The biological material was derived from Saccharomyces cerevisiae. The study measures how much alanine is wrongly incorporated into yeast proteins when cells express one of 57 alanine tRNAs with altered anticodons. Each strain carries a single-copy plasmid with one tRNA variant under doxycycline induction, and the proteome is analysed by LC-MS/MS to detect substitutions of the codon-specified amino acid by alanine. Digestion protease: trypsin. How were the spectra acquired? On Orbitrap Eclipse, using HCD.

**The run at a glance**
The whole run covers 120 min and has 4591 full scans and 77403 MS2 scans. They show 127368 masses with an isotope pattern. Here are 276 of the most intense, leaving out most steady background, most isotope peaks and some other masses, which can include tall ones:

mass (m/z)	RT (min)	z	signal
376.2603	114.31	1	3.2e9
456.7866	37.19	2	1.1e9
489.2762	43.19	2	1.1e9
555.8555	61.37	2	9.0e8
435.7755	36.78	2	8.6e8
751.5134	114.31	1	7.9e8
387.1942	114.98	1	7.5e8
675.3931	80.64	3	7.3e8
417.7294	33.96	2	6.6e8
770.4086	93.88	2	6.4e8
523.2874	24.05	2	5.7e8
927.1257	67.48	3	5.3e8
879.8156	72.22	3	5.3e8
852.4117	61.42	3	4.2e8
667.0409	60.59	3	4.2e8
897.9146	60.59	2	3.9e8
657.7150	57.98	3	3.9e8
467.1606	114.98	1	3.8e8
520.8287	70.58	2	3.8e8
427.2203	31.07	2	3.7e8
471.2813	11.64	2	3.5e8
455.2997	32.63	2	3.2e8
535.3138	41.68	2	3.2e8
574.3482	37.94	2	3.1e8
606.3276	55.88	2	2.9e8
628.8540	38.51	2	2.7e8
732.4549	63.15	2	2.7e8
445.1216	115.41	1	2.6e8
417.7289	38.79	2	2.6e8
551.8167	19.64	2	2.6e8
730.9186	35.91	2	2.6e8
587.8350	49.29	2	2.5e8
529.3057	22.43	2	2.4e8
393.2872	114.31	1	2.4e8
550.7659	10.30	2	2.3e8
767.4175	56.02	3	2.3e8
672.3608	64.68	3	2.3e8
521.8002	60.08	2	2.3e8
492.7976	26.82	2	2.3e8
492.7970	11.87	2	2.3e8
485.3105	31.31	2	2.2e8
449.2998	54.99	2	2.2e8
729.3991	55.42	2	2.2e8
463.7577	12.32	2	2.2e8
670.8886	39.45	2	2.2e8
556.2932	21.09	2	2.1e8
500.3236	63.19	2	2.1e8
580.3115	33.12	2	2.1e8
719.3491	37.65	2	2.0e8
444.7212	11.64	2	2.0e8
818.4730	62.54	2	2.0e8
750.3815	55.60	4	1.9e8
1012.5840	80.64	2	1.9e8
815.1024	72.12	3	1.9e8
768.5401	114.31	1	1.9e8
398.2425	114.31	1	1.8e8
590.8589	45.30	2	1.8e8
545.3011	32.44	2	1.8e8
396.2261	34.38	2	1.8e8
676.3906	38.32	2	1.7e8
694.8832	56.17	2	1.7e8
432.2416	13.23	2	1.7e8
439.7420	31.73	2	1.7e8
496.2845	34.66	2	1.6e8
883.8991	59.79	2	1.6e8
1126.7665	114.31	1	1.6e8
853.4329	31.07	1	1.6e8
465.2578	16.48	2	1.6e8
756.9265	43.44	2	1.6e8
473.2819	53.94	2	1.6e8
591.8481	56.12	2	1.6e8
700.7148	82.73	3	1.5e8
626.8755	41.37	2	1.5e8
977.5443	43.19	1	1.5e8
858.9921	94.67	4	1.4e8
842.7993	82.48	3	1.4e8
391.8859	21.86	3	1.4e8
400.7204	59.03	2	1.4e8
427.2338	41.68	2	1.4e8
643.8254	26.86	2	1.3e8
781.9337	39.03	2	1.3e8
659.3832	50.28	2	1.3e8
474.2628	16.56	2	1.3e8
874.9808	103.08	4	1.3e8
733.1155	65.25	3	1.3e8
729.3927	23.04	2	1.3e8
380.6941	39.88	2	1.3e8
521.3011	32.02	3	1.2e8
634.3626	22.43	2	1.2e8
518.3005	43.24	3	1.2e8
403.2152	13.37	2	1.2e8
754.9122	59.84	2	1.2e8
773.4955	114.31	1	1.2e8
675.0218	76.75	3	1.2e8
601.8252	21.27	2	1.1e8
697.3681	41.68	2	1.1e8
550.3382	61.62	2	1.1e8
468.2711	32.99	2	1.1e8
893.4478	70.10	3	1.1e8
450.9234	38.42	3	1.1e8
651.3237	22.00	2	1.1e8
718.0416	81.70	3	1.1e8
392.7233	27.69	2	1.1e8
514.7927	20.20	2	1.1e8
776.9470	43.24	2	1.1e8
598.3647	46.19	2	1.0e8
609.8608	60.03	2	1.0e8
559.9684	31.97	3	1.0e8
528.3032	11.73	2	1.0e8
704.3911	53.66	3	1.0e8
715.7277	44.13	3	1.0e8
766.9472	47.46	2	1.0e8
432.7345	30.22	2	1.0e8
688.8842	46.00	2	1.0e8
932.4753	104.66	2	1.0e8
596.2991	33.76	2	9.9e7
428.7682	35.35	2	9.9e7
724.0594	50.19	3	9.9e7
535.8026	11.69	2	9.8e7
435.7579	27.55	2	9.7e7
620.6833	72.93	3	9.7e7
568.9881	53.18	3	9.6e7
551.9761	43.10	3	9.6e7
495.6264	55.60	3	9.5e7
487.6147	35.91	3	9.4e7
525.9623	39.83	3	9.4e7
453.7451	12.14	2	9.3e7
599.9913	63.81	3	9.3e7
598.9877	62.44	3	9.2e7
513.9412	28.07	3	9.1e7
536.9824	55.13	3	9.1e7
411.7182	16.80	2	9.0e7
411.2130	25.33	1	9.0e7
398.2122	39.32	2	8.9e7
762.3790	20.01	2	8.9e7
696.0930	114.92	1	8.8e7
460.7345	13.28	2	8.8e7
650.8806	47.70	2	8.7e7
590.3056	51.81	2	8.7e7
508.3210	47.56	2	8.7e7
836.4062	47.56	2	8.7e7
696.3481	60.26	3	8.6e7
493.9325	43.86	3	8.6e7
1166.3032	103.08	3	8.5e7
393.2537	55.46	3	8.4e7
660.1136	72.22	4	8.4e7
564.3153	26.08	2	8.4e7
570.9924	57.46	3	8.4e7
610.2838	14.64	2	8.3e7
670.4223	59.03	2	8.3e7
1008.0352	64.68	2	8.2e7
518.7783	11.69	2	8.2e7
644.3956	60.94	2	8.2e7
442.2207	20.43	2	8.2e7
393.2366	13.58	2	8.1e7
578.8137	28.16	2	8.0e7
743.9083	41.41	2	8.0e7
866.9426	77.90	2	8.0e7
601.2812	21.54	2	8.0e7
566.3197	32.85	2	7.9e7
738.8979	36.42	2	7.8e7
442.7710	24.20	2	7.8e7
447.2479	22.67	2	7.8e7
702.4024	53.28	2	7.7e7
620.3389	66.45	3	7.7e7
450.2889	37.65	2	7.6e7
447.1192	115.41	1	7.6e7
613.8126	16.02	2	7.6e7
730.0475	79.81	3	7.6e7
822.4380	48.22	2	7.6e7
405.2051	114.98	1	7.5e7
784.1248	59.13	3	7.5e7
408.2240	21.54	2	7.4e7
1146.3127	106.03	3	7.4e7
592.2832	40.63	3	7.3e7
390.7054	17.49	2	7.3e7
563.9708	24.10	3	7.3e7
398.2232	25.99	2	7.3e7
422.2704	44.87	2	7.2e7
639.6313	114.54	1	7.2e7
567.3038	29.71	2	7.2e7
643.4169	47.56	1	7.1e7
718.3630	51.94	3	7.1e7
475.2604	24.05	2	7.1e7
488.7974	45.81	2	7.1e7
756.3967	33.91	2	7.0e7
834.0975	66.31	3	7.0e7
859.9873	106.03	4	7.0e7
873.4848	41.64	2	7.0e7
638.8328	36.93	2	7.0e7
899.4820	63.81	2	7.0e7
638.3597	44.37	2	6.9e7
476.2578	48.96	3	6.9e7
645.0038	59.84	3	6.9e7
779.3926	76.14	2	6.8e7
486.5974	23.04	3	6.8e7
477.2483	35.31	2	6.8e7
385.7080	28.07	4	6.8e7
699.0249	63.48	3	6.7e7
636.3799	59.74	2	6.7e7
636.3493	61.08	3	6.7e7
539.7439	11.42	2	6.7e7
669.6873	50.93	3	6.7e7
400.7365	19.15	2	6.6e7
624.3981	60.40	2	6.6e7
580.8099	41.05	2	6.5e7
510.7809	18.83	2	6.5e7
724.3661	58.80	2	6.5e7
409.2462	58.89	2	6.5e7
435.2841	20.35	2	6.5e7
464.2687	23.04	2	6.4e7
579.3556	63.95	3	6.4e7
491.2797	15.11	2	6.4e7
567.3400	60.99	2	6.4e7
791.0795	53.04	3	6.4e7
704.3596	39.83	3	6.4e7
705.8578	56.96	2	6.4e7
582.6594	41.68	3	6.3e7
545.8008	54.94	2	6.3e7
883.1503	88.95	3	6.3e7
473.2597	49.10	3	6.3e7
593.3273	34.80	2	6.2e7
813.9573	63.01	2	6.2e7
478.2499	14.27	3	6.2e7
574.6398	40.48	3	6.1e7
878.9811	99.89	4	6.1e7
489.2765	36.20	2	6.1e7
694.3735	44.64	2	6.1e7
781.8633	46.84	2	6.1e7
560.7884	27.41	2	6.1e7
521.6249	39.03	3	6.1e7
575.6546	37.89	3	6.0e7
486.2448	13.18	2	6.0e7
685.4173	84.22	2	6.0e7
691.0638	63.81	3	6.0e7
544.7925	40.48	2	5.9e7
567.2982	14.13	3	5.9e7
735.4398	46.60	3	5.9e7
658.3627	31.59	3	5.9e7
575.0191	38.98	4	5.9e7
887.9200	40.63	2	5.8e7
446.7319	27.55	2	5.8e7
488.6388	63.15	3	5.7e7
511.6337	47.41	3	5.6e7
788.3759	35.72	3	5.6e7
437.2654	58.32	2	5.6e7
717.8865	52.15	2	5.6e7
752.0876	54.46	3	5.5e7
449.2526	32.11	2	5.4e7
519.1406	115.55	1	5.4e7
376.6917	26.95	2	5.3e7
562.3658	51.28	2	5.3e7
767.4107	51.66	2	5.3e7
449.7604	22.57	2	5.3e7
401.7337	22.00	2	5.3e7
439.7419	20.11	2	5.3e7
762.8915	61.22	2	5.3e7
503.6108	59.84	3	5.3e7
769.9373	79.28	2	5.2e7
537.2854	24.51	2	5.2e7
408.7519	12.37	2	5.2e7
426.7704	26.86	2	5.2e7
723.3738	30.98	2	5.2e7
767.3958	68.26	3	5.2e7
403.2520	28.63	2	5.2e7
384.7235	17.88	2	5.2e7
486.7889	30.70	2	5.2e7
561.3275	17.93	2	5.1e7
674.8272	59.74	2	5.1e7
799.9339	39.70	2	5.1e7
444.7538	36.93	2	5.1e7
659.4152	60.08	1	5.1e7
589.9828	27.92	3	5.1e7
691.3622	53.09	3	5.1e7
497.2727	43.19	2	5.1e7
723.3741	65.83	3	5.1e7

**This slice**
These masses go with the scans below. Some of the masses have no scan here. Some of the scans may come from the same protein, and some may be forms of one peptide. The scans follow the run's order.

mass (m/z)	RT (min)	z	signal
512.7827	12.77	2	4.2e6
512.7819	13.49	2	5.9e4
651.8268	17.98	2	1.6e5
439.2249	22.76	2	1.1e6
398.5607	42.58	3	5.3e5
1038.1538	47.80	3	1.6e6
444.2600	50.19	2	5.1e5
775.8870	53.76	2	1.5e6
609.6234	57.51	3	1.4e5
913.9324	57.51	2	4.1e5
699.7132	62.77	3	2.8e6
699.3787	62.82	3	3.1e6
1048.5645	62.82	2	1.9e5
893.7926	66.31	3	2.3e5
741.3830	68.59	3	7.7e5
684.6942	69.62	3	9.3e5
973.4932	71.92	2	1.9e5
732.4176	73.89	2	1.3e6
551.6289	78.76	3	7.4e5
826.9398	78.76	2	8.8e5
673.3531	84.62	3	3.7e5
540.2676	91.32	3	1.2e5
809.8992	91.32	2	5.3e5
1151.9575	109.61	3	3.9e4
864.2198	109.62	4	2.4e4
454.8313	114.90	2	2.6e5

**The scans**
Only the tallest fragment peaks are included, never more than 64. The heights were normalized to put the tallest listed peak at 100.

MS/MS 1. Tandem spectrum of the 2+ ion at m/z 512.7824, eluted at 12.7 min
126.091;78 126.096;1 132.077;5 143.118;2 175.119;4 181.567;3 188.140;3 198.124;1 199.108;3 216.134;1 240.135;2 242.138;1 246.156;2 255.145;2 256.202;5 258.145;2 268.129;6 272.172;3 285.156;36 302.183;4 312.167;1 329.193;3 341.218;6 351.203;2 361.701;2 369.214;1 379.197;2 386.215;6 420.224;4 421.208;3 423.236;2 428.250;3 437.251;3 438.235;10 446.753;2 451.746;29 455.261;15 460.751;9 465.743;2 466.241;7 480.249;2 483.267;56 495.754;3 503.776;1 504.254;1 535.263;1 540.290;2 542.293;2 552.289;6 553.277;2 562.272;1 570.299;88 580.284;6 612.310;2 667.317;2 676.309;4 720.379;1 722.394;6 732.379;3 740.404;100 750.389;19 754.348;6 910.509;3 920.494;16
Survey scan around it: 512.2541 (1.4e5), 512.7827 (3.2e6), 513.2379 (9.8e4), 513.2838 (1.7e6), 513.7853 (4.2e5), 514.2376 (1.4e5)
Best candidate: NK[Acetyl]K[Acetyl]SPGGPR [0.90]
Fragment ions:
| m/z | ion |
|---|---|
| 175.119 | y1 |
| 272.172 | y2 |
| 329.193 | y3 |
| 386.215 | y4 |
| 483.267 | y5 |
| 242.138 | y5++ |
| 570.299 | y6 |
| 740.404 | y7 |
| 910.509 | y8 |
| 285.156 | b2 |
| 455.261 | b3 |
| 542.293 | b4 |
| 255.145 | y2-NH3 |
| 312.167 | y3-NH3 |
| 466.241 | y5-NH3 |
| 552.289 | y6-H2O |
| 553.277 | y6-NH3 |
| 722.394 | y7-H2O |
| 361.701 | y7-H2O++ |
| 446.753 | y8-H2O++ |
| 268.129 | b2-NH3 |
| 437.251 | b3-H2O |
| 438.235 | b3-NH3 |
| 503.776 | p-H2O++ |
| 240.135 | internal K[Acetyl]S-H2O |
| 258.145 | internal K[Acetyl]S |
| 341.218 | internal K[Acetyl]K[Acetyl] |
| 428.250 | internal K[Acetyl]K[Acetyl]S |
| 126.091 | K(ac)-NH3 immonium |
| 143.118 | K(ac) immonium |

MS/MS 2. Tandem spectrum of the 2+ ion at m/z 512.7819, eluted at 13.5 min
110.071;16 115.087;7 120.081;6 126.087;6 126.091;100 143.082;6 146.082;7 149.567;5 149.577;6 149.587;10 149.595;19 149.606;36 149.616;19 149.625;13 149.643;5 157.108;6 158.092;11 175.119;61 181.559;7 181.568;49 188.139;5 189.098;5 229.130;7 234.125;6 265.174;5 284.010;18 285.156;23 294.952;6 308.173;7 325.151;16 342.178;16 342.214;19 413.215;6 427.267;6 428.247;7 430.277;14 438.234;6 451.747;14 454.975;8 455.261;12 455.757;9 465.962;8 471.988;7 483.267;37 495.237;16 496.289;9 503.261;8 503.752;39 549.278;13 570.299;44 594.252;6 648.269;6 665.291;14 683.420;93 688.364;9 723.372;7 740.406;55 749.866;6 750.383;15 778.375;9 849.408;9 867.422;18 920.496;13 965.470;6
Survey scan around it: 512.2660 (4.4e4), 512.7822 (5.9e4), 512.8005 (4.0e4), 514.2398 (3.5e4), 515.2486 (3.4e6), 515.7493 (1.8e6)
Same precursor as scan 1. Recurring here: scan 1's b2, b3, y1, y5, y6 and y7.
Best candidate: NK[Acetyl]K[Acetyl]SPGGPR [0.90]
Fragment ions:
| m/z | ion |
|---|---|
| 175.119 | y1 |
| 483.267 | y5 |
| 570.299 | y6 |
| 740.406 | y7 |
| 455.757 | y8++ |
| 285.156 | b2 |
| 455.261 | b3 |
| 157.108 | y1-H2O |
| 158.092 | y1-NH3 |
| 723.372 | y7-NH3 |
| 438.234 | b3-NH3 |
| 427.267 | a3 |
| 428.247 | internal K[Acetyl]K[Acetyl]S |
| 126.091 | K(ac)-NH3 immonium |

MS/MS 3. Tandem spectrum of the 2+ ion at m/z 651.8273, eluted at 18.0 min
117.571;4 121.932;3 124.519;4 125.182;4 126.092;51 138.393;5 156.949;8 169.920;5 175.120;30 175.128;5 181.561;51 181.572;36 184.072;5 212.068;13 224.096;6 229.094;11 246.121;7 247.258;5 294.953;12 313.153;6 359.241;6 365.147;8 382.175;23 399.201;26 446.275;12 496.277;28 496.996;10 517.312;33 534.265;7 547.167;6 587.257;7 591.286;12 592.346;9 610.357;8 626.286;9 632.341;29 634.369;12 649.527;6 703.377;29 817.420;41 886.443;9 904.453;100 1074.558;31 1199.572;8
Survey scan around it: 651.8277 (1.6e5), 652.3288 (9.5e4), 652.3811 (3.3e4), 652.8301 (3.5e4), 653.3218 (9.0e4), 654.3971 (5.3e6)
Best candidate: NNK[Acetyl]SNADASALR [0.99]
Fragment ions:
| m/z | ion |
|---|---|
| 175.120 | y1 |
| 359.241 | y3 |
| 446.275 | y4 |
| 517.312 | y5 |
| 632.341 | y6 |
| 703.377 | y7 |
| 817.420 | y8 |
| 904.453 | y9 |
| 1074.558 | y10 |
| 229.094 | b2 |
| 399.201 | b3 |
| 886.443 | y9-H2O |
| 212.068 | b2-NH3 |
| 382.175 | b3-NH3 |
| 126.092 | K(ac)-NH3 immonium |

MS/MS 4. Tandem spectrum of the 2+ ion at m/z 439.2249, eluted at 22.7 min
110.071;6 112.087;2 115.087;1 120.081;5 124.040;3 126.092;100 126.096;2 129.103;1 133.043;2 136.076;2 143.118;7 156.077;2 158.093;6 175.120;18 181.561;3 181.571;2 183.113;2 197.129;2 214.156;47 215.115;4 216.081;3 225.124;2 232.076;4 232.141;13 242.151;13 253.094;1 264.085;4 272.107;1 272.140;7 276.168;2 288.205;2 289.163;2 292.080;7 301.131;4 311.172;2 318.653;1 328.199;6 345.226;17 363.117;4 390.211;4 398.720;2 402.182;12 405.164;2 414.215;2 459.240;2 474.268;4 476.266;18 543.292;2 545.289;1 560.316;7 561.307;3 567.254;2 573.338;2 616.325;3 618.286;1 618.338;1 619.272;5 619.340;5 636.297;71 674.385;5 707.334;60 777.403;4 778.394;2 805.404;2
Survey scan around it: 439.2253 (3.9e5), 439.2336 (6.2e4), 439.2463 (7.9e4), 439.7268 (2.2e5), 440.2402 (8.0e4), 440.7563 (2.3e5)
Best candidate: K[Acetyl]AC[Carbamidomethyl]MLGR [0.98]
Fragment ions:
| m/z | ion |
|---|---|
| 175.120 | y1 |
| 232.141 | y2 |
| 345.226 | y3 |
| 476.266 | y4 |
| 636.297 | y5 |
| 318.653 | y5++ |
| 707.334 | y6 |
| 242.151 | b2 |
| 402.182 | b3 |
| 158.093 | y1-NH3 |
| 215.115 | y2-NH3 |
| 328.199 | y3-NH3 |
| 459.240 | y4-NH3 |
| 619.272 | y5-NH3 |
| 225.124 | b2-NH3 |
| 143.118 | a1 |
| 214.156 | a2 |
| 232.076 | internal AC[Carbamidomethyl] |
| 264.085 | internal C[Carbamidomethyl]M-CO |
| 292.080 | internal C[Carbamidomethyl]M |
| 363.117 | internal AC[Carbamidomethyl]M |
| 405.164 | internal C[Carbamidomethyl]ML |
| 112.087 | R-NH3 immonium |
| 126.092 | K(ac)-NH3 immonium |
| 133.043 | C(cam) immonium |

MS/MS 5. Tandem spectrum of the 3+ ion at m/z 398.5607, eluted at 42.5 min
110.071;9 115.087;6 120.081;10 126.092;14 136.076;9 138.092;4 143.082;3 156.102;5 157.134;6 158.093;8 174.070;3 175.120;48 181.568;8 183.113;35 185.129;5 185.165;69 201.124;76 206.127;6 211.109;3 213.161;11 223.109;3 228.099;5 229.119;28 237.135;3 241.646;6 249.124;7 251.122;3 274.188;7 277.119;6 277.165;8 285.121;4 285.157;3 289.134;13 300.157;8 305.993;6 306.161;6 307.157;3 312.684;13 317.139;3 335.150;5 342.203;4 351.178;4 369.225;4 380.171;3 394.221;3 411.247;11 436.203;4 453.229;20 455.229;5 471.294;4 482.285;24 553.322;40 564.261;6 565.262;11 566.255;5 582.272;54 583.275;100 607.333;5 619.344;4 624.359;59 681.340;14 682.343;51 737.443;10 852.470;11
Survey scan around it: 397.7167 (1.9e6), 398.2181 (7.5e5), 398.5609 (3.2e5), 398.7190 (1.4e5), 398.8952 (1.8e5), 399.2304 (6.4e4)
Best candidate: EVLDIAAAHVR [0.99]
Fragment ions:
| m/z | ion |
|---|---|
| 175.120 | y1 |
| 274.188 | y2 |
| 411.247 | y3 |
| 206.127 | y3++ |
| 482.285 | y4 |
| 241.646 | y4++ |
| 553.322 | y5 |
| 277.165 | y5++ |
| 624.359 | y6 |
| 312.684 | y6++ |
| 737.443 | y7 |
| 369.225 | y7++ |
| 852.470 | y8 |
| 229.119 | b2 |
| 342.203 | b3 |
| 158.093 | y1-NH3 |
| 394.221 | y3-NH3 |
| 607.333 | y6-NH3 |
| 211.109 | b2-H2O |
| 201.124 | a2 |
| 115.087 | internal AA-CO |
| 143.082 | internal AA |
| 157.134 | internal IA-CO |
| 185.129 | internal IA |
| 185.165 | internal VL-CO |
| 213.161 | internal VL |
| 237.135 | internal HV |
| 300.157 | internal DIA |
| 351.178 | internal AAAH |
| 110.071 | H immonium |

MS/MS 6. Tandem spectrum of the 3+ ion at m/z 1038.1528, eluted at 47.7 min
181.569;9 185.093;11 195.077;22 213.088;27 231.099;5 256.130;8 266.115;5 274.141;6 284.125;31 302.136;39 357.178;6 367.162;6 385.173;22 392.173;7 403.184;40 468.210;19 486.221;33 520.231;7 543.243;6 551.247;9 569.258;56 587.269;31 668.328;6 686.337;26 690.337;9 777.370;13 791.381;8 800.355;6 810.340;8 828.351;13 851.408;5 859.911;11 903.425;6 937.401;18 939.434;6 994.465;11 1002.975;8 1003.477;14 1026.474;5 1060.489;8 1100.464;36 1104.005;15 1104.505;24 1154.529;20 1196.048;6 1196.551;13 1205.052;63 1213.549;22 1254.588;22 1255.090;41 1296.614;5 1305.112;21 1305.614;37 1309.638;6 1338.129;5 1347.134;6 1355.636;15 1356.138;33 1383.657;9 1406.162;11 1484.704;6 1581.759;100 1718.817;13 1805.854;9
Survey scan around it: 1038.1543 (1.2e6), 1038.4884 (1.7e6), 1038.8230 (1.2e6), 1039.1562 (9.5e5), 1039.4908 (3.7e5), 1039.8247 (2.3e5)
Best candidate: [Acetyl]-STATTTVTTSDQASHPTK[Acetyl]IYC[Carbamidomethyl]SGLQC[Carbamidomethyl]GR [0.99]
Fragment ions:
| m/z | ion |
|---|---|
| 392.173 | y3 |
| 520.231 | y4 |
| 690.337 | y6 |
| 777.370 | y7 |
| 937.401 | y8 |
| 1100.464 | y9 |
| 1213.549 | y10 |
| 1383.657 | y11 |
| 1484.704 | y12 |
| 1581.759 | y13 |
| 791.381 | y13++ |
| 1718.817 | y14 |
| 859.911 | y14++ |
| 1805.854 | y15 |
| 903.425 | y15++ |
| 1002.975 | y17++ |
| 1060.489 | y18++ |
| 1104.005 | y19++ |
| 1154.529 | y20++ |
| 1205.052 | y21++ |
| 1254.588 | y22++ |
| 1305.112 | y23++ |
| 1355.636 | y24++ |
| 1406.162 | y25++ |
| 231.099 | b2 |
| 302.136 | b3 |
| 403.184 | b4 |
| 994.465 | y17-NH3++ |
| 1196.048 | y21-H2O++ |
| 1196.551 | y21-NH3++ |
| 1347.134 | y24-NH3++ |
| 213.088 | b2-H2O |
| 284.125 | b3-H2O |
| 385.173 | b4-H2O |
| 486.221 | b5-H2O |
| 587.269 | b6-H2O |
| 686.337 | b7-H2O |
| 274.141 | a3 |
| 1003.477 | y17++ iso1 |
| 1104.505 | y19++ iso1 |
| 1255.090 | y22++ iso1 |
| 1305.614 | y23++ iso1 |
| 1356.138 | y24++ iso1 |

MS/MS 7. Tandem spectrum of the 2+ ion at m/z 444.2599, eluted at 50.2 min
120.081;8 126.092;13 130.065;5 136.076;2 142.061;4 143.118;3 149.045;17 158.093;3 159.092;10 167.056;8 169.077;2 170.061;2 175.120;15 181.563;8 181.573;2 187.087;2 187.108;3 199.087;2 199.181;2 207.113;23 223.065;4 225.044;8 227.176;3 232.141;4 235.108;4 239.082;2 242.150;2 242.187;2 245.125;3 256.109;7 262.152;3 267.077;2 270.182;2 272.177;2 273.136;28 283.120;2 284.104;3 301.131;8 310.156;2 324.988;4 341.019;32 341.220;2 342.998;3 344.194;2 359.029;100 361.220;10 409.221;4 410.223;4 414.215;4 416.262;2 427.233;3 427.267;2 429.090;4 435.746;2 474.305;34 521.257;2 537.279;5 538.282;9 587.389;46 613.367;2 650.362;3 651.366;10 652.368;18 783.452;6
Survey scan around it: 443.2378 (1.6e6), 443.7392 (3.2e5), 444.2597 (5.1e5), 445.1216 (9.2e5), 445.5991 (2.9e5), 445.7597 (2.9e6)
Best candidate: WNILVSR [0.70]; else NWIIVSR [0.10]; else something else [0.20]
Fragment ions, taking the likeliest candidate:
| m/z | ion |
|---|---|
| 175.120 | y1 |
| 262.152 | y2 |
| 361.220 | y3 |
| 474.305 | y4 |
| 587.389 | y5 |
| 301.131 | b2 |
| 414.215 | b3 |
| 158.093 | y1-NH3 |
| 245.125 | y2-NH3 |
| 344.194 | y3-NH3 |
| 283.120 | b2-H2O |
| 284.104 | b2-NH3 |
| 273.136 | a2 |
| 435.746 | p-NH3++ |
| 341.220 | internal NIL |
| 159.092 | W immonium |

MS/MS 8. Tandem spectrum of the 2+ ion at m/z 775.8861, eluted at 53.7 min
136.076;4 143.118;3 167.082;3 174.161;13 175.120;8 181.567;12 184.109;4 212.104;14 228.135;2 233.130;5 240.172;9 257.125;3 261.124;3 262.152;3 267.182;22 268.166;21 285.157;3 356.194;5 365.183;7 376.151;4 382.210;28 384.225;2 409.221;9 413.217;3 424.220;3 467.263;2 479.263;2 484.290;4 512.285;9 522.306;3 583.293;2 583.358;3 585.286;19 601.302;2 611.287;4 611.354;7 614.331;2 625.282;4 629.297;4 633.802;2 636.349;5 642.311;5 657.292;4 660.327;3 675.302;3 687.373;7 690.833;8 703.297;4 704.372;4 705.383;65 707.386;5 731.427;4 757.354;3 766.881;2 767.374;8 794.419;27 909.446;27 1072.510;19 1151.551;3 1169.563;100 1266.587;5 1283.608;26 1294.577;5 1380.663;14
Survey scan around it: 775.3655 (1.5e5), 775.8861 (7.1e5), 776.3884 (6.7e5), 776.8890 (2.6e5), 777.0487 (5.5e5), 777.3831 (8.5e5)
Best candidate: K[Acetyl]PNPYDSANIFSR [0.99]
Fragment ions:
| m/z | ion |
|---|---|
| 175.120 | y1 |
| 262.152 | y2 |
| 409.221 | y3 |
| 522.306 | y4 |
| 636.349 | y5 |
| 707.386 | y6 |
| 794.419 | y7 |
| 909.446 | y8 |
| 1072.510 | y9 |
| 1169.563 | y10 |
| 585.286 | y10++ |
| 1283.608 | y11 |
| 642.311 | y11++ |
| 1380.663 | y12 |
| 690.833 | y12++ |
| 268.166 | b2 |
| 382.210 | b3 |
| 479.263 | b4 |
| 757.354 | b6 |
| 1151.551 | y10-H2O |
| 1266.587 | y11-NH3 |
| 365.183 | b3-NH3 |
| 143.118 | a1 |
| 240.172 | a2 |
| 766.881 | p-H2O++ |
| 767.374 | p-NH3++ |
| 184.109 | internal PN-CO |
| 212.104 | internal PN |
| 228.135 | internal NI |
| 233.130 | internal PY-CO |
| 261.124 | internal PY |
| 376.151 | internal PYD |
| 136.076 | Y immonium |

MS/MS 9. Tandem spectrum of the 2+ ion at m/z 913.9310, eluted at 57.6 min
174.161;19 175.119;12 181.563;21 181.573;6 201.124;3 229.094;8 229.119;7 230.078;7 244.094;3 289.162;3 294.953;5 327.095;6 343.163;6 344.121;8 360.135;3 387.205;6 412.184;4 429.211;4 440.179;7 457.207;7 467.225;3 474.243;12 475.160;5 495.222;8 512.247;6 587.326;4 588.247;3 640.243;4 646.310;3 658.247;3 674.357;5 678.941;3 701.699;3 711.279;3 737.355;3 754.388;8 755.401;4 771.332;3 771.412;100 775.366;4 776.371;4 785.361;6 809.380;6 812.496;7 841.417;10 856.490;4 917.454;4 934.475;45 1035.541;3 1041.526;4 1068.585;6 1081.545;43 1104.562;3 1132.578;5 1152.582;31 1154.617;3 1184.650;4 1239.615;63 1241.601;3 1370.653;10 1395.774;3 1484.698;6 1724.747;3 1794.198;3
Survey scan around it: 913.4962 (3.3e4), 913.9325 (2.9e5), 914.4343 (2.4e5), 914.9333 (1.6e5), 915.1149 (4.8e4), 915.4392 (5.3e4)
Best candidate: IDNNMSAFYPSINANR [0.99]
Fragment ions:
| m/z | ion |
|---|---|
| 175.119 | y1 |
| 289.162 | y2 |
| 474.243 | y4 |
| 587.326 | y5 |
| 674.357 | y6 |
| 771.412 | y7 |
| 934.475 | y8 |
| 1081.545 | y9 |
| 1152.582 | y10 |
| 1239.615 | y11 |
| 1370.653 | y12 |
| 1484.698 | y13 |
| 229.119 | b2 |
| 343.163 | b3 |
| 457.207 | b4 |
| 588.247 | b5 |
| 754.388 | y7-NH3 |
| 917.454 | y8-NH3 |
| 440.179 | b4-NH3 |
| 658.247 | b6-NH3 |
| 201.124 | a2 |
| 429.211 | a4 |
| 229.094 | internal NN |
| 230.078 | internal DN |
| 344.121 | internal DNN |
| 360.135 | internal NNM |
| 475.160 | internal DNNM |
| 495.222 | internal FYPS |

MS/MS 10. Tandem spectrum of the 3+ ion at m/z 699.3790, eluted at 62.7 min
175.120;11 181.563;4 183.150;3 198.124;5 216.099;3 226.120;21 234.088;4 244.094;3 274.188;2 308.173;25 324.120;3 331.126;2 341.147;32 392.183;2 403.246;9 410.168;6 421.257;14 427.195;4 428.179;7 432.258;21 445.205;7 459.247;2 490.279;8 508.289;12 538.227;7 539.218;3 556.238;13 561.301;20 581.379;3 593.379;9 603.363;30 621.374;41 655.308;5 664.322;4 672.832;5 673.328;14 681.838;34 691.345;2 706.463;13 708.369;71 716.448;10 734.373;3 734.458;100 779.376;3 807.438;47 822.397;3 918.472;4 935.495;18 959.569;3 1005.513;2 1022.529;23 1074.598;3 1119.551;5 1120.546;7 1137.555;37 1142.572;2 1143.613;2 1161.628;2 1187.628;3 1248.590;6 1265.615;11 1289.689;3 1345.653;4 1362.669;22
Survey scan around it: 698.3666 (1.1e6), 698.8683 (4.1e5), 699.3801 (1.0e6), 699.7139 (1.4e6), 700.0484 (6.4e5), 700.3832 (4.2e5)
Best candidate: HK[Acetyl]LSIIPQDSQVFEGTVR [0.99]
Fragment ions:
| m/z | ion |
|---|---|
| 175.120 | y1 |
| 274.188 | y2 |
| 432.258 | y4 |
| 561.301 | y5 |
| 708.369 | y6 |
| 807.438 | y7 |
| 935.495 | y8 |
| 1022.529 | y9 |
| 1137.555 | y10 |
| 1265.615 | y11 |
| 1362.669 | y12 |
| 681.838 | y12++ |
| 308.173 | b2 |
| 421.257 | b3 |
| 508.289 | b4 |
| 621.374 | b5 |
| 734.458 | b6 |
| 959.569 | b8 |
| 1074.598 | b9 |
| 1161.628 | b10 |
| 1289.689 | b11 |
| 691.345 | y6-NH3 |
| 918.472 | y8-NH3 |
| 459.247 | y8-H2O++ |
| 1119.551 | y10-H2O |
| 1248.590 | y11-NH3 |
| 1345.653 | y12-NH3 |
| 672.832 | y12-H2O++ |
| 673.328 | y12-NH3++ |
| 403.246 | b3-H2O |
| 490.279 | b4-H2O |
| 603.363 | b5-H2O |
| 716.448 | b6-H2O |
| 1143.613 | b10-H2O |
| 593.379 | a5 |
| 706.463 | a6 |
| 198.124 | internal PQ-CO |
| 216.099 | internal SQ |
| 226.120 | internal PQ |
| 244.094 | internal QD |
| 331.126 | internal QDS |
| 341.147 | internal PQD |
| 428.179 | internal PQDS |
| 556.238 | internal PQDSQ |
| 655.308 | internal PQDSQV |

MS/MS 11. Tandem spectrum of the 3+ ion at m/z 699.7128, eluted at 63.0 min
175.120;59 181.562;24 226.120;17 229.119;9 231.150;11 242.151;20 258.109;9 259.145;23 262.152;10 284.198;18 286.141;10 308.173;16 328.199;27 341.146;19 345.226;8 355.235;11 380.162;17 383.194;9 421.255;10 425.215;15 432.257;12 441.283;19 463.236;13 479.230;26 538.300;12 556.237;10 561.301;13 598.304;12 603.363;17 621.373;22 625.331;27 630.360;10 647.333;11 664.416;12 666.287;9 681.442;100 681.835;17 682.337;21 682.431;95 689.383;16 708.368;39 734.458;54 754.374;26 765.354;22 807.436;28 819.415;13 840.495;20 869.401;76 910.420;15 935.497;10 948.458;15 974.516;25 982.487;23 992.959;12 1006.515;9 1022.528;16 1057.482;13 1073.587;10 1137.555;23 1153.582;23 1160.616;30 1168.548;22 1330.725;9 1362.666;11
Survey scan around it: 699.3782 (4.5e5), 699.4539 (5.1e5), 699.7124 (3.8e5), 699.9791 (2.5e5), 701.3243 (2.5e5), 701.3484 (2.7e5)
Best candidate: HK[Acetyl]LSIIPQDSQVFEGTVR isolated at M+1 [0.98]
Fragment ions:
| m/z | ion |
|---|---|
| 175.120 | y1 |
| 432.257 | y4 |
| 561.301 | y5 |
| 708.368 | y6 |
| 807.436 | y7 |
| 935.497 | y8 |
| 1022.528 | y9 |
| 1137.555 | y10 |
| 1362.666 | y12 |
| 681.835 | y12++ |
| 308.173 | b2 |
| 421.255 | b3 |
| 621.373 | b5 |
| 734.458 | b6 |
| 603.363 | b5-H2O |
| 341.146 | internal PQD |
| 556.237 | internal PQDSQ |
| 682.337 | y12++ iso1 |

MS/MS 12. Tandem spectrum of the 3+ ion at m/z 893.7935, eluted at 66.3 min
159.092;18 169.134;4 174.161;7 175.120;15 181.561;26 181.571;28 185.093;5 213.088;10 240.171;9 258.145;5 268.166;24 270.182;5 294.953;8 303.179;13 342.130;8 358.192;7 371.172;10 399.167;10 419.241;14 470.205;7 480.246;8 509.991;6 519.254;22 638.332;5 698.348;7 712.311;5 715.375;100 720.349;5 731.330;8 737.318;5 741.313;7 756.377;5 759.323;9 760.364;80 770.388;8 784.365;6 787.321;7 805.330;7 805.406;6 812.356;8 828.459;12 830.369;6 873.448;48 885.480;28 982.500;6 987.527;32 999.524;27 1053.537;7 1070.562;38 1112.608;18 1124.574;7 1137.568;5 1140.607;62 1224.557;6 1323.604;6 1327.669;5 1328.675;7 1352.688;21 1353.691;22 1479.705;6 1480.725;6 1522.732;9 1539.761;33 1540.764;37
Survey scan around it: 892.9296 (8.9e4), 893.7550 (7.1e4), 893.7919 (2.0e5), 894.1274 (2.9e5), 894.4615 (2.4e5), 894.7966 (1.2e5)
Best candidate: RYVPEDIPK[Acetyl]PDWAANGLPVSEQR [0.99]
Fragment ions:
| m/z | ion |
|---|---|
| 175.120 | y1 |
| 303.179 | y2 |
| 519.254 | y4 |
| 715.375 | y6 |
| 358.192 | y6++ |
| 828.459 | y7 |
| 885.480 | y8 |
| 999.524 | y9 |
| 1070.562 | y10 |
| 1327.669 | y12 |
| 1539.761 | y14 |
| 770.388 | y14++ |
| 419.241 | b3 |
| 760.364 | b6 |
| 873.448 | b7 |
| 1140.607 | b9 |
| 1352.688 | b11 |
| 805.406 | b13++ |
| 1124.574 | b20++ |
| 698.348 | y6-NH3 |
| 982.500 | y9-NH3 |
| 1053.537 | y10-NH3 |
| 1522.732 | y14-NH3 |
| 1112.608 | a9 |
| 185.093 | internal PD-CO |
| 213.088 | internal PD |
| 240.171 | internal PK[Acetyl]-CO |
| 268.166 | internal PK[Acetyl] |
| 342.130 | internal PED |
| 399.167 | internal PDW |
| 470.205 | internal PDWA |
| 480.246 | internal PK[Acetyl]PD |
| 159.092 | W immonium |
| 1328.675 | y12 iso1 |
| 1353.691 | b11 iso1 |
| 1540.764 | y14 iso1 |

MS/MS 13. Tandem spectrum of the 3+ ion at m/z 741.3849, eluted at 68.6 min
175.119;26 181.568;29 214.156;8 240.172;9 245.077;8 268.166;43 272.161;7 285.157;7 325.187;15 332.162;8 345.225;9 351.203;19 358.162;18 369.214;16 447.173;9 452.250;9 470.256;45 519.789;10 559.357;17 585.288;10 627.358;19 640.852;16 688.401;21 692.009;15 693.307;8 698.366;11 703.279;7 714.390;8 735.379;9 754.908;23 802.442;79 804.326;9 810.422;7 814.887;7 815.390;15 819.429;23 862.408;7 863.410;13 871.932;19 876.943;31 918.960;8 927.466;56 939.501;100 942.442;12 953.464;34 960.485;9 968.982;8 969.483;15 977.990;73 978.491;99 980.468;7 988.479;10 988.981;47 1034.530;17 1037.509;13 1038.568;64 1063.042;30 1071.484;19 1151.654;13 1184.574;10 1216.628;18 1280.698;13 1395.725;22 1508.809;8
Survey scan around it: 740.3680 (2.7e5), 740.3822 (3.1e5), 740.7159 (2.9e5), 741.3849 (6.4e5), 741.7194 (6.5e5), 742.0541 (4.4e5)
Best candidate: PGITTDELDEIVHNETIK[Acetyl]R [0.99]
Fragment ions:
| m/z | ion |
|---|---|
| 175.119 | y1 |
| 345.225 | y2 |
| 559.357 | y4 |
| 688.401 | y5 |
| 802.442 | y6 |
| 939.501 | y7 |
| 1038.568 | y8 |
| 519.789 | y8++ |
| 1151.654 | y9 |
| 1280.698 | y10 |
| 640.852 | y10++ |
| 1395.725 | y11 |
| 698.366 | y11++ |
| 1508.809 | y12 |
| 754.908 | y12++ |
| 819.429 | y13++ |
| 876.943 | y14++ |
| 927.466 | y15++ |
| 977.990 | y16++ |
| 1034.530 | y17++ |
| 1063.042 | y18++ |
| 268.166 | b3 |
| 369.214 | b4 |
| 585.288 | b6 |
| 942.442 | b9 |
| 1071.484 | b10 |
| 1184.574 | b11 |
| 810.422 | y13-H2O++ |
| 918.960 | y15-NH3++ |
| 968.982 | y16-H2O++ |
| 969.483 | y16-NH3++ |
| 351.203 | b4-H2O |
| 452.250 | b5-H2O |
| 240.172 | a3 |
| 735.379 | p-H2O+++ |
| 245.077 | internal DE |
| 272.161 | internal GIT |
| 358.162 | internal DEL |
| 447.173 | internal TTDE |
| 978.491 | y16++ iso1 |

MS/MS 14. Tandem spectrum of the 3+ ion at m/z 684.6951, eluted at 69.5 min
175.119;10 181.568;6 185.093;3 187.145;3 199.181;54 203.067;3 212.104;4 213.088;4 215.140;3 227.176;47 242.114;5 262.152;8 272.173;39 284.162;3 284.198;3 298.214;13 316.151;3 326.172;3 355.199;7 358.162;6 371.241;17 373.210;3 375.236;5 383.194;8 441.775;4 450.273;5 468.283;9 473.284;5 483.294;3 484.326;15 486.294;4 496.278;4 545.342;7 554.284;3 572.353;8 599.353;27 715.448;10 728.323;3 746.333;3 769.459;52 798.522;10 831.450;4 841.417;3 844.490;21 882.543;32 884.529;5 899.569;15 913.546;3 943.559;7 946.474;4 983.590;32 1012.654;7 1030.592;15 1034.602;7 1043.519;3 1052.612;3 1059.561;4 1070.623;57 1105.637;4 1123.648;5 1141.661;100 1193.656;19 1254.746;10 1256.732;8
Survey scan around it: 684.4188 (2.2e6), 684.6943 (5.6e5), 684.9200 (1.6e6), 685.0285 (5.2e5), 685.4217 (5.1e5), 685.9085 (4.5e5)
Best candidate: no peptide assigned

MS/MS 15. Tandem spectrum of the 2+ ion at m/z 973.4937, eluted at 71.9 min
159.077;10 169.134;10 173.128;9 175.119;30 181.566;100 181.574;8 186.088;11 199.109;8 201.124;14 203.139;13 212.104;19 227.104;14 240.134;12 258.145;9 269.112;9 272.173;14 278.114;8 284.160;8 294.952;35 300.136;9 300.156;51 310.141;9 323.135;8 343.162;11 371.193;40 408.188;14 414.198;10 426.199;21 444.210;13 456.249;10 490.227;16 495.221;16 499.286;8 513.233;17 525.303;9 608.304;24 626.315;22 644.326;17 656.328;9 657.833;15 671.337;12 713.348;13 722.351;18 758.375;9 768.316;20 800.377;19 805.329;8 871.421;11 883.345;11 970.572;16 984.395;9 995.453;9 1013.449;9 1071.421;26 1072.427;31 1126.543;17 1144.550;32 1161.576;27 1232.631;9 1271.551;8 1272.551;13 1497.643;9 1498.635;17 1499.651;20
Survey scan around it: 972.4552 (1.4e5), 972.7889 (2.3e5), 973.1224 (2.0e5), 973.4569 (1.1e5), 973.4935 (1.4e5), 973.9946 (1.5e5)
Best candidate: none found

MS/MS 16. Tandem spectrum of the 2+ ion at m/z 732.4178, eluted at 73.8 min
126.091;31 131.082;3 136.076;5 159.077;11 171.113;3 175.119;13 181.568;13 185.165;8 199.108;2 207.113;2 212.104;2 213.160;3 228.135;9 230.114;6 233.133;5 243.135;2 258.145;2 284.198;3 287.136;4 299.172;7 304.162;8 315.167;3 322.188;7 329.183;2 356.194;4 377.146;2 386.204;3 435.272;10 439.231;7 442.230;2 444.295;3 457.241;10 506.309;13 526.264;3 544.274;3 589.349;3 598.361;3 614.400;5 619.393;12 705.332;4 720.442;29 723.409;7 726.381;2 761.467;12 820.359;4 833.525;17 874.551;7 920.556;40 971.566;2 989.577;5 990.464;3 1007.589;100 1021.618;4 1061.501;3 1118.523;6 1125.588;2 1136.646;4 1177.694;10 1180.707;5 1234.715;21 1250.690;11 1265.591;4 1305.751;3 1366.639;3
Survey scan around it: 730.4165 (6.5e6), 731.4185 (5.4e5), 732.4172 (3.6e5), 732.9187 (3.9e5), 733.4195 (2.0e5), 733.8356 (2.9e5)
Best candidate: TGAGK[Acetyl]SSLTLALFR [0.99]
Fragment ions:
| m/z | ion |
|---|---|
| 175.119 | y1 |
| 322.188 | y2 |
| 435.272 | y3 |
| 506.309 | y4 |
| 619.393 | y5 |
| 720.442 | y6 |
| 833.525 | y7 |
| 920.556 | y8 |
| 1007.589 | y9 |
| 1177.694 | y10 |
| 589.349 | y10++ |
| 1234.715 | y11 |
| 1305.751 | y12 |
| 159.077 | b2 |
| 230.114 | b3 |
| 287.136 | b4 |
| 457.241 | b5 |
| 544.274 | b6 |
| 989.577 | y9-H2O |
| 212.104 | b3-H2O |
| 439.231 | b5-H2O |
| 526.264 | b6-H2O |
| 726.381 | b8-H2O |
| 131.082 | a2 |
| 723.409 | p-H2O++ |
| 228.135 | internal GK[Acetyl] |
| 258.145 | internal K[Acetyl]S |
| 299.172 | internal AGK[Acetyl] |
| 315.167 | internal GK[Acetyl]S |
| 356.194 | internal GAGK[Acetyl] |
| 386.204 | internal AGK[Acetyl]S |
| 126.091 | K(ac)-NH3 immonium |

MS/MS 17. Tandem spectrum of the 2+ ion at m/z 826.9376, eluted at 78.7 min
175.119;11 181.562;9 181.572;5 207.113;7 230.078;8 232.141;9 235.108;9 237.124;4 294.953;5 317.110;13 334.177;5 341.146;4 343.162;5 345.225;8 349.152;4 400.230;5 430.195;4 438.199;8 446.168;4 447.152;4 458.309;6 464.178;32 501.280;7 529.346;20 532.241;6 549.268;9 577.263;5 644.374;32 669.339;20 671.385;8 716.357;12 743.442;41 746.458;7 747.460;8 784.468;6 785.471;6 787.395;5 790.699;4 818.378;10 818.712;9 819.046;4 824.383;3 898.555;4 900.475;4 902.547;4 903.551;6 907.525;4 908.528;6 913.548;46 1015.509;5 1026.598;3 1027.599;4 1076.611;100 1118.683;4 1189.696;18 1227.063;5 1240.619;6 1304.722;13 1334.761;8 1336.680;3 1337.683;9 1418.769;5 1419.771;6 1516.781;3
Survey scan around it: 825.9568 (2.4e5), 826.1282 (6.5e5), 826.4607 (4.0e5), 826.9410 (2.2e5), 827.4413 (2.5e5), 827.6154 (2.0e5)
Best candidate: FSNDIYK[Acetyl]VDALLGR [0.99]
Fragment ions:
| m/z | ion |
|---|---|
| 175.119 | y1 |
| 232.141 | y2 |
| 345.225 | y3 |
| 458.309 | y4 |
| 529.346 | y5 |
| 644.374 | y6 |
| 743.442 | y7 |
| 913.548 | y8 |
| 1076.611 | y9 |
| 1189.696 | y10 |
| 1304.722 | y11 |
| 1418.769 | y12 |
| 235.108 | b2 |
| 349.152 | b3 |
| 464.178 | b4 |
| 577.263 | b5 |
| 446.168 | b4-H2O |
| 447.152 | b4-NH3 |
| 207.113 | a2 |
| 549.268 | a5 |
| 230.078 | internal ND |
| 317.110 | internal SND |
| 334.177 | internal YK[Acetyl] |
| 343.162 | internal NDI |
| 430.195 | internal SNDI |
| 1419.771 | y12 iso1 |

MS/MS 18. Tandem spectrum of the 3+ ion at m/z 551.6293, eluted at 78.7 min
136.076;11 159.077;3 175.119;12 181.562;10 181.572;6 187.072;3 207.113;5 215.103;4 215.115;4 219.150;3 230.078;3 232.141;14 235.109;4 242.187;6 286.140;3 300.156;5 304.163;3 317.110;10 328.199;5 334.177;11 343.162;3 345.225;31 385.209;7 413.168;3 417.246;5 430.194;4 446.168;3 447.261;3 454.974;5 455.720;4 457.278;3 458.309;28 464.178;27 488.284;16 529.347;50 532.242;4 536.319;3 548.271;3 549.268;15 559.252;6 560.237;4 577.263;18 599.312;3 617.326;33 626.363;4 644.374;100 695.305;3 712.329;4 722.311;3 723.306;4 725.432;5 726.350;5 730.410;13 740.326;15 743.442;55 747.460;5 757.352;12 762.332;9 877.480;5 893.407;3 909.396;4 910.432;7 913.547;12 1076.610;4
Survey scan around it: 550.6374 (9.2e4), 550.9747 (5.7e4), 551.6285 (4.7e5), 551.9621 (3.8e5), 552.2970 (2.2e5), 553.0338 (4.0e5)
Same neutral mass as scan 17, at another charge and at about the same time. Shared peaks include scan 17's y2, y3, y4, y5, y6, y7, y8 and y9.
Best candidate: FSNDIYK[Acetyl]VDALLGR [0.99]
Fragment ions:
| m/z | ion |
|---|---|
| 175.119 | y1 |
| 232.141 | y2 |
| 345.225 | y3 |
| 458.309 | y4 |
| 529.347 | y5 |
| 644.374 | y6 |
| 743.442 | y7 |
| 913.547 | y8 |
| 457.278 | y8++ |
| 1076.610 | y9 |
| 235.109 | b2 |
| 464.178 | b4 |
| 577.263 | b5 |
| 740.326 | b6 |
| 910.432 | b7 |
| 455.720 | b7++ |
| 215.115 | y2-NH3 |
| 328.199 | y3-NH3 |
| 626.363 | y6-H2O |
| 725.432 | y7-H2O |
| 446.168 | b4-H2O |
| 559.252 | b5-H2O |
| 560.237 | b5-NH3 |
| 722.311 | b6-H2O |
| 723.306 | b6-NH3 |
| 893.407 | b7-NH3 |
| 207.113 | a2 |
| 549.268 | a5 |
| 712.329 | a6 |
| 159.077 | internal DA-CO |
| 187.072 | internal DA |
| 215.103 | internal VD |
| 230.078 | internal ND |
| 286.140 | internal VDA |
| 300.156 | internal DAL |
| 317.110 | internal SND |
| 334.177 | internal YK[Acetyl] |
| 343.162 | internal NDI |
| 385.209 | internal K[Acetyl]VD |
| 430.194 | internal SNDI |
| 447.261 | internal IYK[Acetyl] |
| 548.271 | internal YK[Acetyl]VD |
| 136.076 | Y immonium |

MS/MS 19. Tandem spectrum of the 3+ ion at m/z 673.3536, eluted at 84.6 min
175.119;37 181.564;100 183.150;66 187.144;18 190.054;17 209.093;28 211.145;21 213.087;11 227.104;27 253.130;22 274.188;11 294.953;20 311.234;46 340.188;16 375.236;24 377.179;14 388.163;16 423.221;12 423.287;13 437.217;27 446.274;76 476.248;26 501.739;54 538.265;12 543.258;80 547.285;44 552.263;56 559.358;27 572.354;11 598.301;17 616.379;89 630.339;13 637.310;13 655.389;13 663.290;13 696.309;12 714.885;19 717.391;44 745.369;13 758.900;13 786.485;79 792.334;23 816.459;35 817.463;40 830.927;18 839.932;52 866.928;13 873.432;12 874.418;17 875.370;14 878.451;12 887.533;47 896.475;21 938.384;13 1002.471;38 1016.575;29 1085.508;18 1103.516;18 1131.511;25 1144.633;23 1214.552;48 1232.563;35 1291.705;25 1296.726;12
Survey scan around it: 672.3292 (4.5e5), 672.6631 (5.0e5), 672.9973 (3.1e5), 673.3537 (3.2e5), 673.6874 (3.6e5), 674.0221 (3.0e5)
Best candidate: [Acetyl]-SPIYSHFQETLGGLATVR [0.75]; else something else [0.25]
Fragment ions:
| m/z | ion |
|---|---|
| 175.119 | y1 |
| 274.188 | y2 |
| 375.236 | y3 |
| 446.274 | y4 |
| 559.358 | y5 |
| 616.379 | y6 |
| 786.485 | y8 |
| 887.533 | y9 |
| 1016.575 | y10 |
| 1144.633 | y11 |
| 1291.705 | y12 |
| 714.885 | y13++ |
| 839.932 | y15++ |
| 896.475 | y16++ |
| 630.339 | y17+++ |
| 227.104 | b2 |
| 340.188 | b3 |
| 874.418 | b7 |
| 1002.471 | b8 |
| 501.739 | b8++ |
| 1131.511 | b9 |
| 1232.563 | b10 |
| 655.389 | y7-H2O |
| 830.927 | y15-H2O++ |
| 209.093 | b2-H2O |
| 1214.552 | b10-H2O |
| 1103.516 | a9 |
| 183.150 | internal PI-CO |
| 211.145 | internal PI |
| 388.163 | internal YSH |
| 598.301 | internal PIYSH |
| 745.369 | internal PIYSHF |

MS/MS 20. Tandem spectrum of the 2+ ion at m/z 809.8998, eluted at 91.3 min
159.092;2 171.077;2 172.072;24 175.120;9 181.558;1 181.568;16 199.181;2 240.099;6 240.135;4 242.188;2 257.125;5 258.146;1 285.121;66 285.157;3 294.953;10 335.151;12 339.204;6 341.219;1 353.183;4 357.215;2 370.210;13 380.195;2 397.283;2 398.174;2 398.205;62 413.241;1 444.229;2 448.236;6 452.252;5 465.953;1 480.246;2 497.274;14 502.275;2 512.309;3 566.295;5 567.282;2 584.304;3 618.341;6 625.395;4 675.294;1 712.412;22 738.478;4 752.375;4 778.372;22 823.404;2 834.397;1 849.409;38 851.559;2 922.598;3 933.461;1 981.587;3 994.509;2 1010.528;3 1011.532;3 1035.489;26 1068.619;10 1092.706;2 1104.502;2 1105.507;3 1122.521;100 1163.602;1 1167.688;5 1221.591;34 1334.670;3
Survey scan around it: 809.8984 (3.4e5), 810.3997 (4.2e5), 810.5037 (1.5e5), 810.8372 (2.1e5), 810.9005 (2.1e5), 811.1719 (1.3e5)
Best candidate: [Acetyl]-AGNLVSWAC[Carbamidomethyl]K[Acetyl]LC[Carbamidomethyl]R [0.99]
Fragment ions:
| m/z | ion |
|---|---|
| 175.120 | y1 |
| 335.151 | y2 |
| 448.236 | y3 |
| 618.341 | y4 |
| 778.372 | y5 |
| 849.409 | y6 |
| 1035.489 | y7 |
| 1122.521 | y8 |
| 1221.591 | y9 |
| 1334.670 | y10 |
| 171.077 | b2 |
| 285.121 | b3 |
| 398.205 | b4 |
| 497.274 | b5 |
| 584.304 | b6 |
| 1104.502 | y8-H2O |
| 380.195 | b4-H2O |
| 480.246 | b5-NH3 |
| 566.295 | b6-H2O |
| 567.282 | b6-NH3 |
| 752.375 | b7-H2O |
| 257.125 | a3 |
| 370.210 | a4 |
| 172.072 | internal GN |
| 285.157 | internal GNL |
| 444.229 | internal C[Carbamidomethyl]K[Acetyl]L |
| 159.092 | W immonium |

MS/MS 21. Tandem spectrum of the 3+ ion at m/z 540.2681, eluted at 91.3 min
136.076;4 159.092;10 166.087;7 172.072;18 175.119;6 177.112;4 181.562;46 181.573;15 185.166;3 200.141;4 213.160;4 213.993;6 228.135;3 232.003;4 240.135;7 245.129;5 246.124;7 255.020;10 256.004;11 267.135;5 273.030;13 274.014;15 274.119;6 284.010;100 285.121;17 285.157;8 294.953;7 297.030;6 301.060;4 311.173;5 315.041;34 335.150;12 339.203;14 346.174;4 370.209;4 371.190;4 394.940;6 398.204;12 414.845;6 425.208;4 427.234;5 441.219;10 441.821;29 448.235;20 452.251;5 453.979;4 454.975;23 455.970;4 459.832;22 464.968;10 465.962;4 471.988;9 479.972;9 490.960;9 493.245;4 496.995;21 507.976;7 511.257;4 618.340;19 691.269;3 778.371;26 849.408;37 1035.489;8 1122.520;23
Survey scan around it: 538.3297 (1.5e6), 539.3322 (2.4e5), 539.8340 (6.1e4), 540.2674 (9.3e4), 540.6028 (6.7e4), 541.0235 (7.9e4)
Same neutral mass as scan 20, in a different charge state and at about the same time. Recurring here: that scan's y1, y2, y3, y4, y5, y6, y7 and y8.
Best candidate: [Acetyl]-AGNLVSWAC[Carbamidomethyl]K[Acetyl]LC[Carbamidomethyl]R [0.99]
Fragment ions:
| m/z | ion |
|---|---|
| 175.119 | y1 |
| 335.150 | y2 |
| 448.235 | y3 |
| 618.340 | y4 |
| 778.371 | y5 |
| 849.408 | y6 |
| 425.208 | y6++ |
| 1035.489 | y7 |
| 1122.520 | y8 |
| 285.121 | b3 |
| 398.204 | b4 |
| 370.209 | a4 |
| 285.157 | internal GNL |
| 159.092 | W immonium |

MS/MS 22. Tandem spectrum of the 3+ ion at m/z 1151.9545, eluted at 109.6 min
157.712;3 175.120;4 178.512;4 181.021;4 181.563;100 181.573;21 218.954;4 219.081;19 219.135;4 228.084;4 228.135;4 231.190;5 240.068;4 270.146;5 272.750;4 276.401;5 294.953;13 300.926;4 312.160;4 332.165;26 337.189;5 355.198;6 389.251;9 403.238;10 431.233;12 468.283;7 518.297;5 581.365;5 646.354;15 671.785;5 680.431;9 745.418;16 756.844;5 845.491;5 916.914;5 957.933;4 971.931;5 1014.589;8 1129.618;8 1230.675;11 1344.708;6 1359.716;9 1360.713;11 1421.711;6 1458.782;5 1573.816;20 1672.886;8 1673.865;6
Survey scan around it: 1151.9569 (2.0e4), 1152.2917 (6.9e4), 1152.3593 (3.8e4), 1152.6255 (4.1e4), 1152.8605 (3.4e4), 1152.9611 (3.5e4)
Best candidate: AM[Oxidation]LVPSK[Acetyl]ILVLDEATAAVDVETDK[Acetyl]VVQETIR [0.85]; else something else [0.15]
Fragment ions:
| m/z | ion |
|---|---|
| 175.120 | y1 |
| 389.251 | y3 |
| 518.297 | y4 |
| 646.354 | y5 |
| 745.418 | y6 |
| 1014.589 | y8 |
| 1129.618 | y9 |
| 1230.675 | y10 |
| 1359.716 | y11 |
| 1458.782 | y12 |
| 1573.816 | y13 |
| 1672.886 | y14 |
| 219.081 | b2 |
| 332.165 | b3 |
| 431.233 | b4 |
| 403.238 | a4 |
| 337.189 | internal PSK[Acetyl]-H2O |
| 355.198 | internal PSK[Acetyl] |
| 468.283 | internal PSK[Acetyl]I |
| 581.365 | internal PSK[Acetyl]IL |
| 680.431 | internal PSK[Acetyl]ILV |
| 1360.713 | y11 iso1 |

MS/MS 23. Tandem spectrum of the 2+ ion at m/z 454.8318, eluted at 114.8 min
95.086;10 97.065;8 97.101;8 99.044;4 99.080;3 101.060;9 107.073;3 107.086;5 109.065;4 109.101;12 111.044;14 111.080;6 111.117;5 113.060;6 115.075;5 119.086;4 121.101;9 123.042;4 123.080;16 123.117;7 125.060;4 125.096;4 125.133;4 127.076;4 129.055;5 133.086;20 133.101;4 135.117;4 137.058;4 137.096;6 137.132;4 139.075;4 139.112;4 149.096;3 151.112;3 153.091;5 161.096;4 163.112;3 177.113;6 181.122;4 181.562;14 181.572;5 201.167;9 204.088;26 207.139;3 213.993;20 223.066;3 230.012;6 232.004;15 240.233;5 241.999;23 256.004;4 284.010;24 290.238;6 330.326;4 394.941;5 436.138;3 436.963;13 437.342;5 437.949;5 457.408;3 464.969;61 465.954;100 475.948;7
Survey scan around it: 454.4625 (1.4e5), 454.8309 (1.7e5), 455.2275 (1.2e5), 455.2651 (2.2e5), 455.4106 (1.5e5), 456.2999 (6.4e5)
Best candidate: no confident match

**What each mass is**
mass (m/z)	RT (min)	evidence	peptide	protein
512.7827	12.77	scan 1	NK[Acetyl]K[Acetyl]SPGGPR	MAP1
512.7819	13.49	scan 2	NK[Acetyl]K[Acetyl]SPGGPR	MAP1
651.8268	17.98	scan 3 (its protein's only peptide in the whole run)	NNK[Acetyl]SNADASALR	DAS1 (rests on one peptide)
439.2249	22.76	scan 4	K[Acetyl]AC[Carbamidomethyl]MLGR	MAP1
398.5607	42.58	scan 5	EVLDIAAAHVR	MAP1
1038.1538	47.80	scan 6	[Acetyl]-STATTTVTTSDQASHPTK[Acetyl]IYC[Carbamidomethyl]SGLQC[Carbamidomethyl]GR	MAP1
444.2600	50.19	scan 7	WNILVSR (uncertain)	-
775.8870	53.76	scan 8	K[Acetyl]PNPYDSANIFSR	YCF1
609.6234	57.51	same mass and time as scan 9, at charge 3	IDNNMSAFYPSINANR	YCF1
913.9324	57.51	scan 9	IDNNMSAFYPSINANR	YCF1
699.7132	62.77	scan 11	HK[Acetyl]LSIIPQDSQVFEGTVR isolated at M+1	YCF1
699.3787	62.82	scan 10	HK[Acetyl]LSIIPQDSQVFEGTVR	YCF1
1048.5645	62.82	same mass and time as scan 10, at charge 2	HK[Acetyl]LSIIPQDSQVFEGTVR	YCF1
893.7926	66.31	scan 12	RYVPEDIPK[Acetyl]PDWAANGLPVSEQR	MAP1
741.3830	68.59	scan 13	PGITTDELDEIVHNETIK[Acetyl]R	MAP1
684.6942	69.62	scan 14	not assigned	-
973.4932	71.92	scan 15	not assigned	-
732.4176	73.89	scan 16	TGAGK[Acetyl]SSLTLALFR	YCF1
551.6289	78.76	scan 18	FSNDIYK[Acetyl]VDALLGR	YCF1
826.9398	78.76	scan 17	FSNDIYK[Acetyl]VDALLGR	YCF1
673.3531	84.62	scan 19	[Acetyl]-SPIYSHFQETLGGLATVR (uncertain)	YCF1, if the peptide is right
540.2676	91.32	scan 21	[Acetyl]-AGNLVSWAC[Carbamidomethyl]K[Acetyl]LC[Carbamidomethyl]R	YCF1
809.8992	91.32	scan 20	[Acetyl]-AGNLVSWAC[Carbamidomethyl]K[Acetyl]LC[Carbamidomethyl]R	YCF1
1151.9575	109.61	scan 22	AM[Oxidation]LVPSK[Acetyl]ILVLDEATAAVDVETDK[Acetyl]VVQETIR	YCF1
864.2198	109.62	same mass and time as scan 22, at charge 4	AM[Oxidation]LVPSK[Acetyl]ILVLDEATAAVDVETDK[Acetyl]VVQETIR	YCF1
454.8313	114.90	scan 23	not assigned	-

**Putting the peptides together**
- Scans 1, 2, 4, 5, 6, 12 and 13: 6 peptides of Methionine aminopeptidase 1 (MAP1, Q01662). These scans cover residues 2-29, 98-120, 140-176 and 375-383 of its 387 residues.
- Scans 8, 9, 10, 11, 16, 17, 18, 20, 21 and 22: 7 peptides of Metal resistance protein YCF1 (YCF1, P39109). These scans cover residues 2-14, 208-220, 1053-1066, 1159-1174, 1308-1321, 1347-1364 and 1423-1453 of its 1515 residues. Scan 19 may belong here too.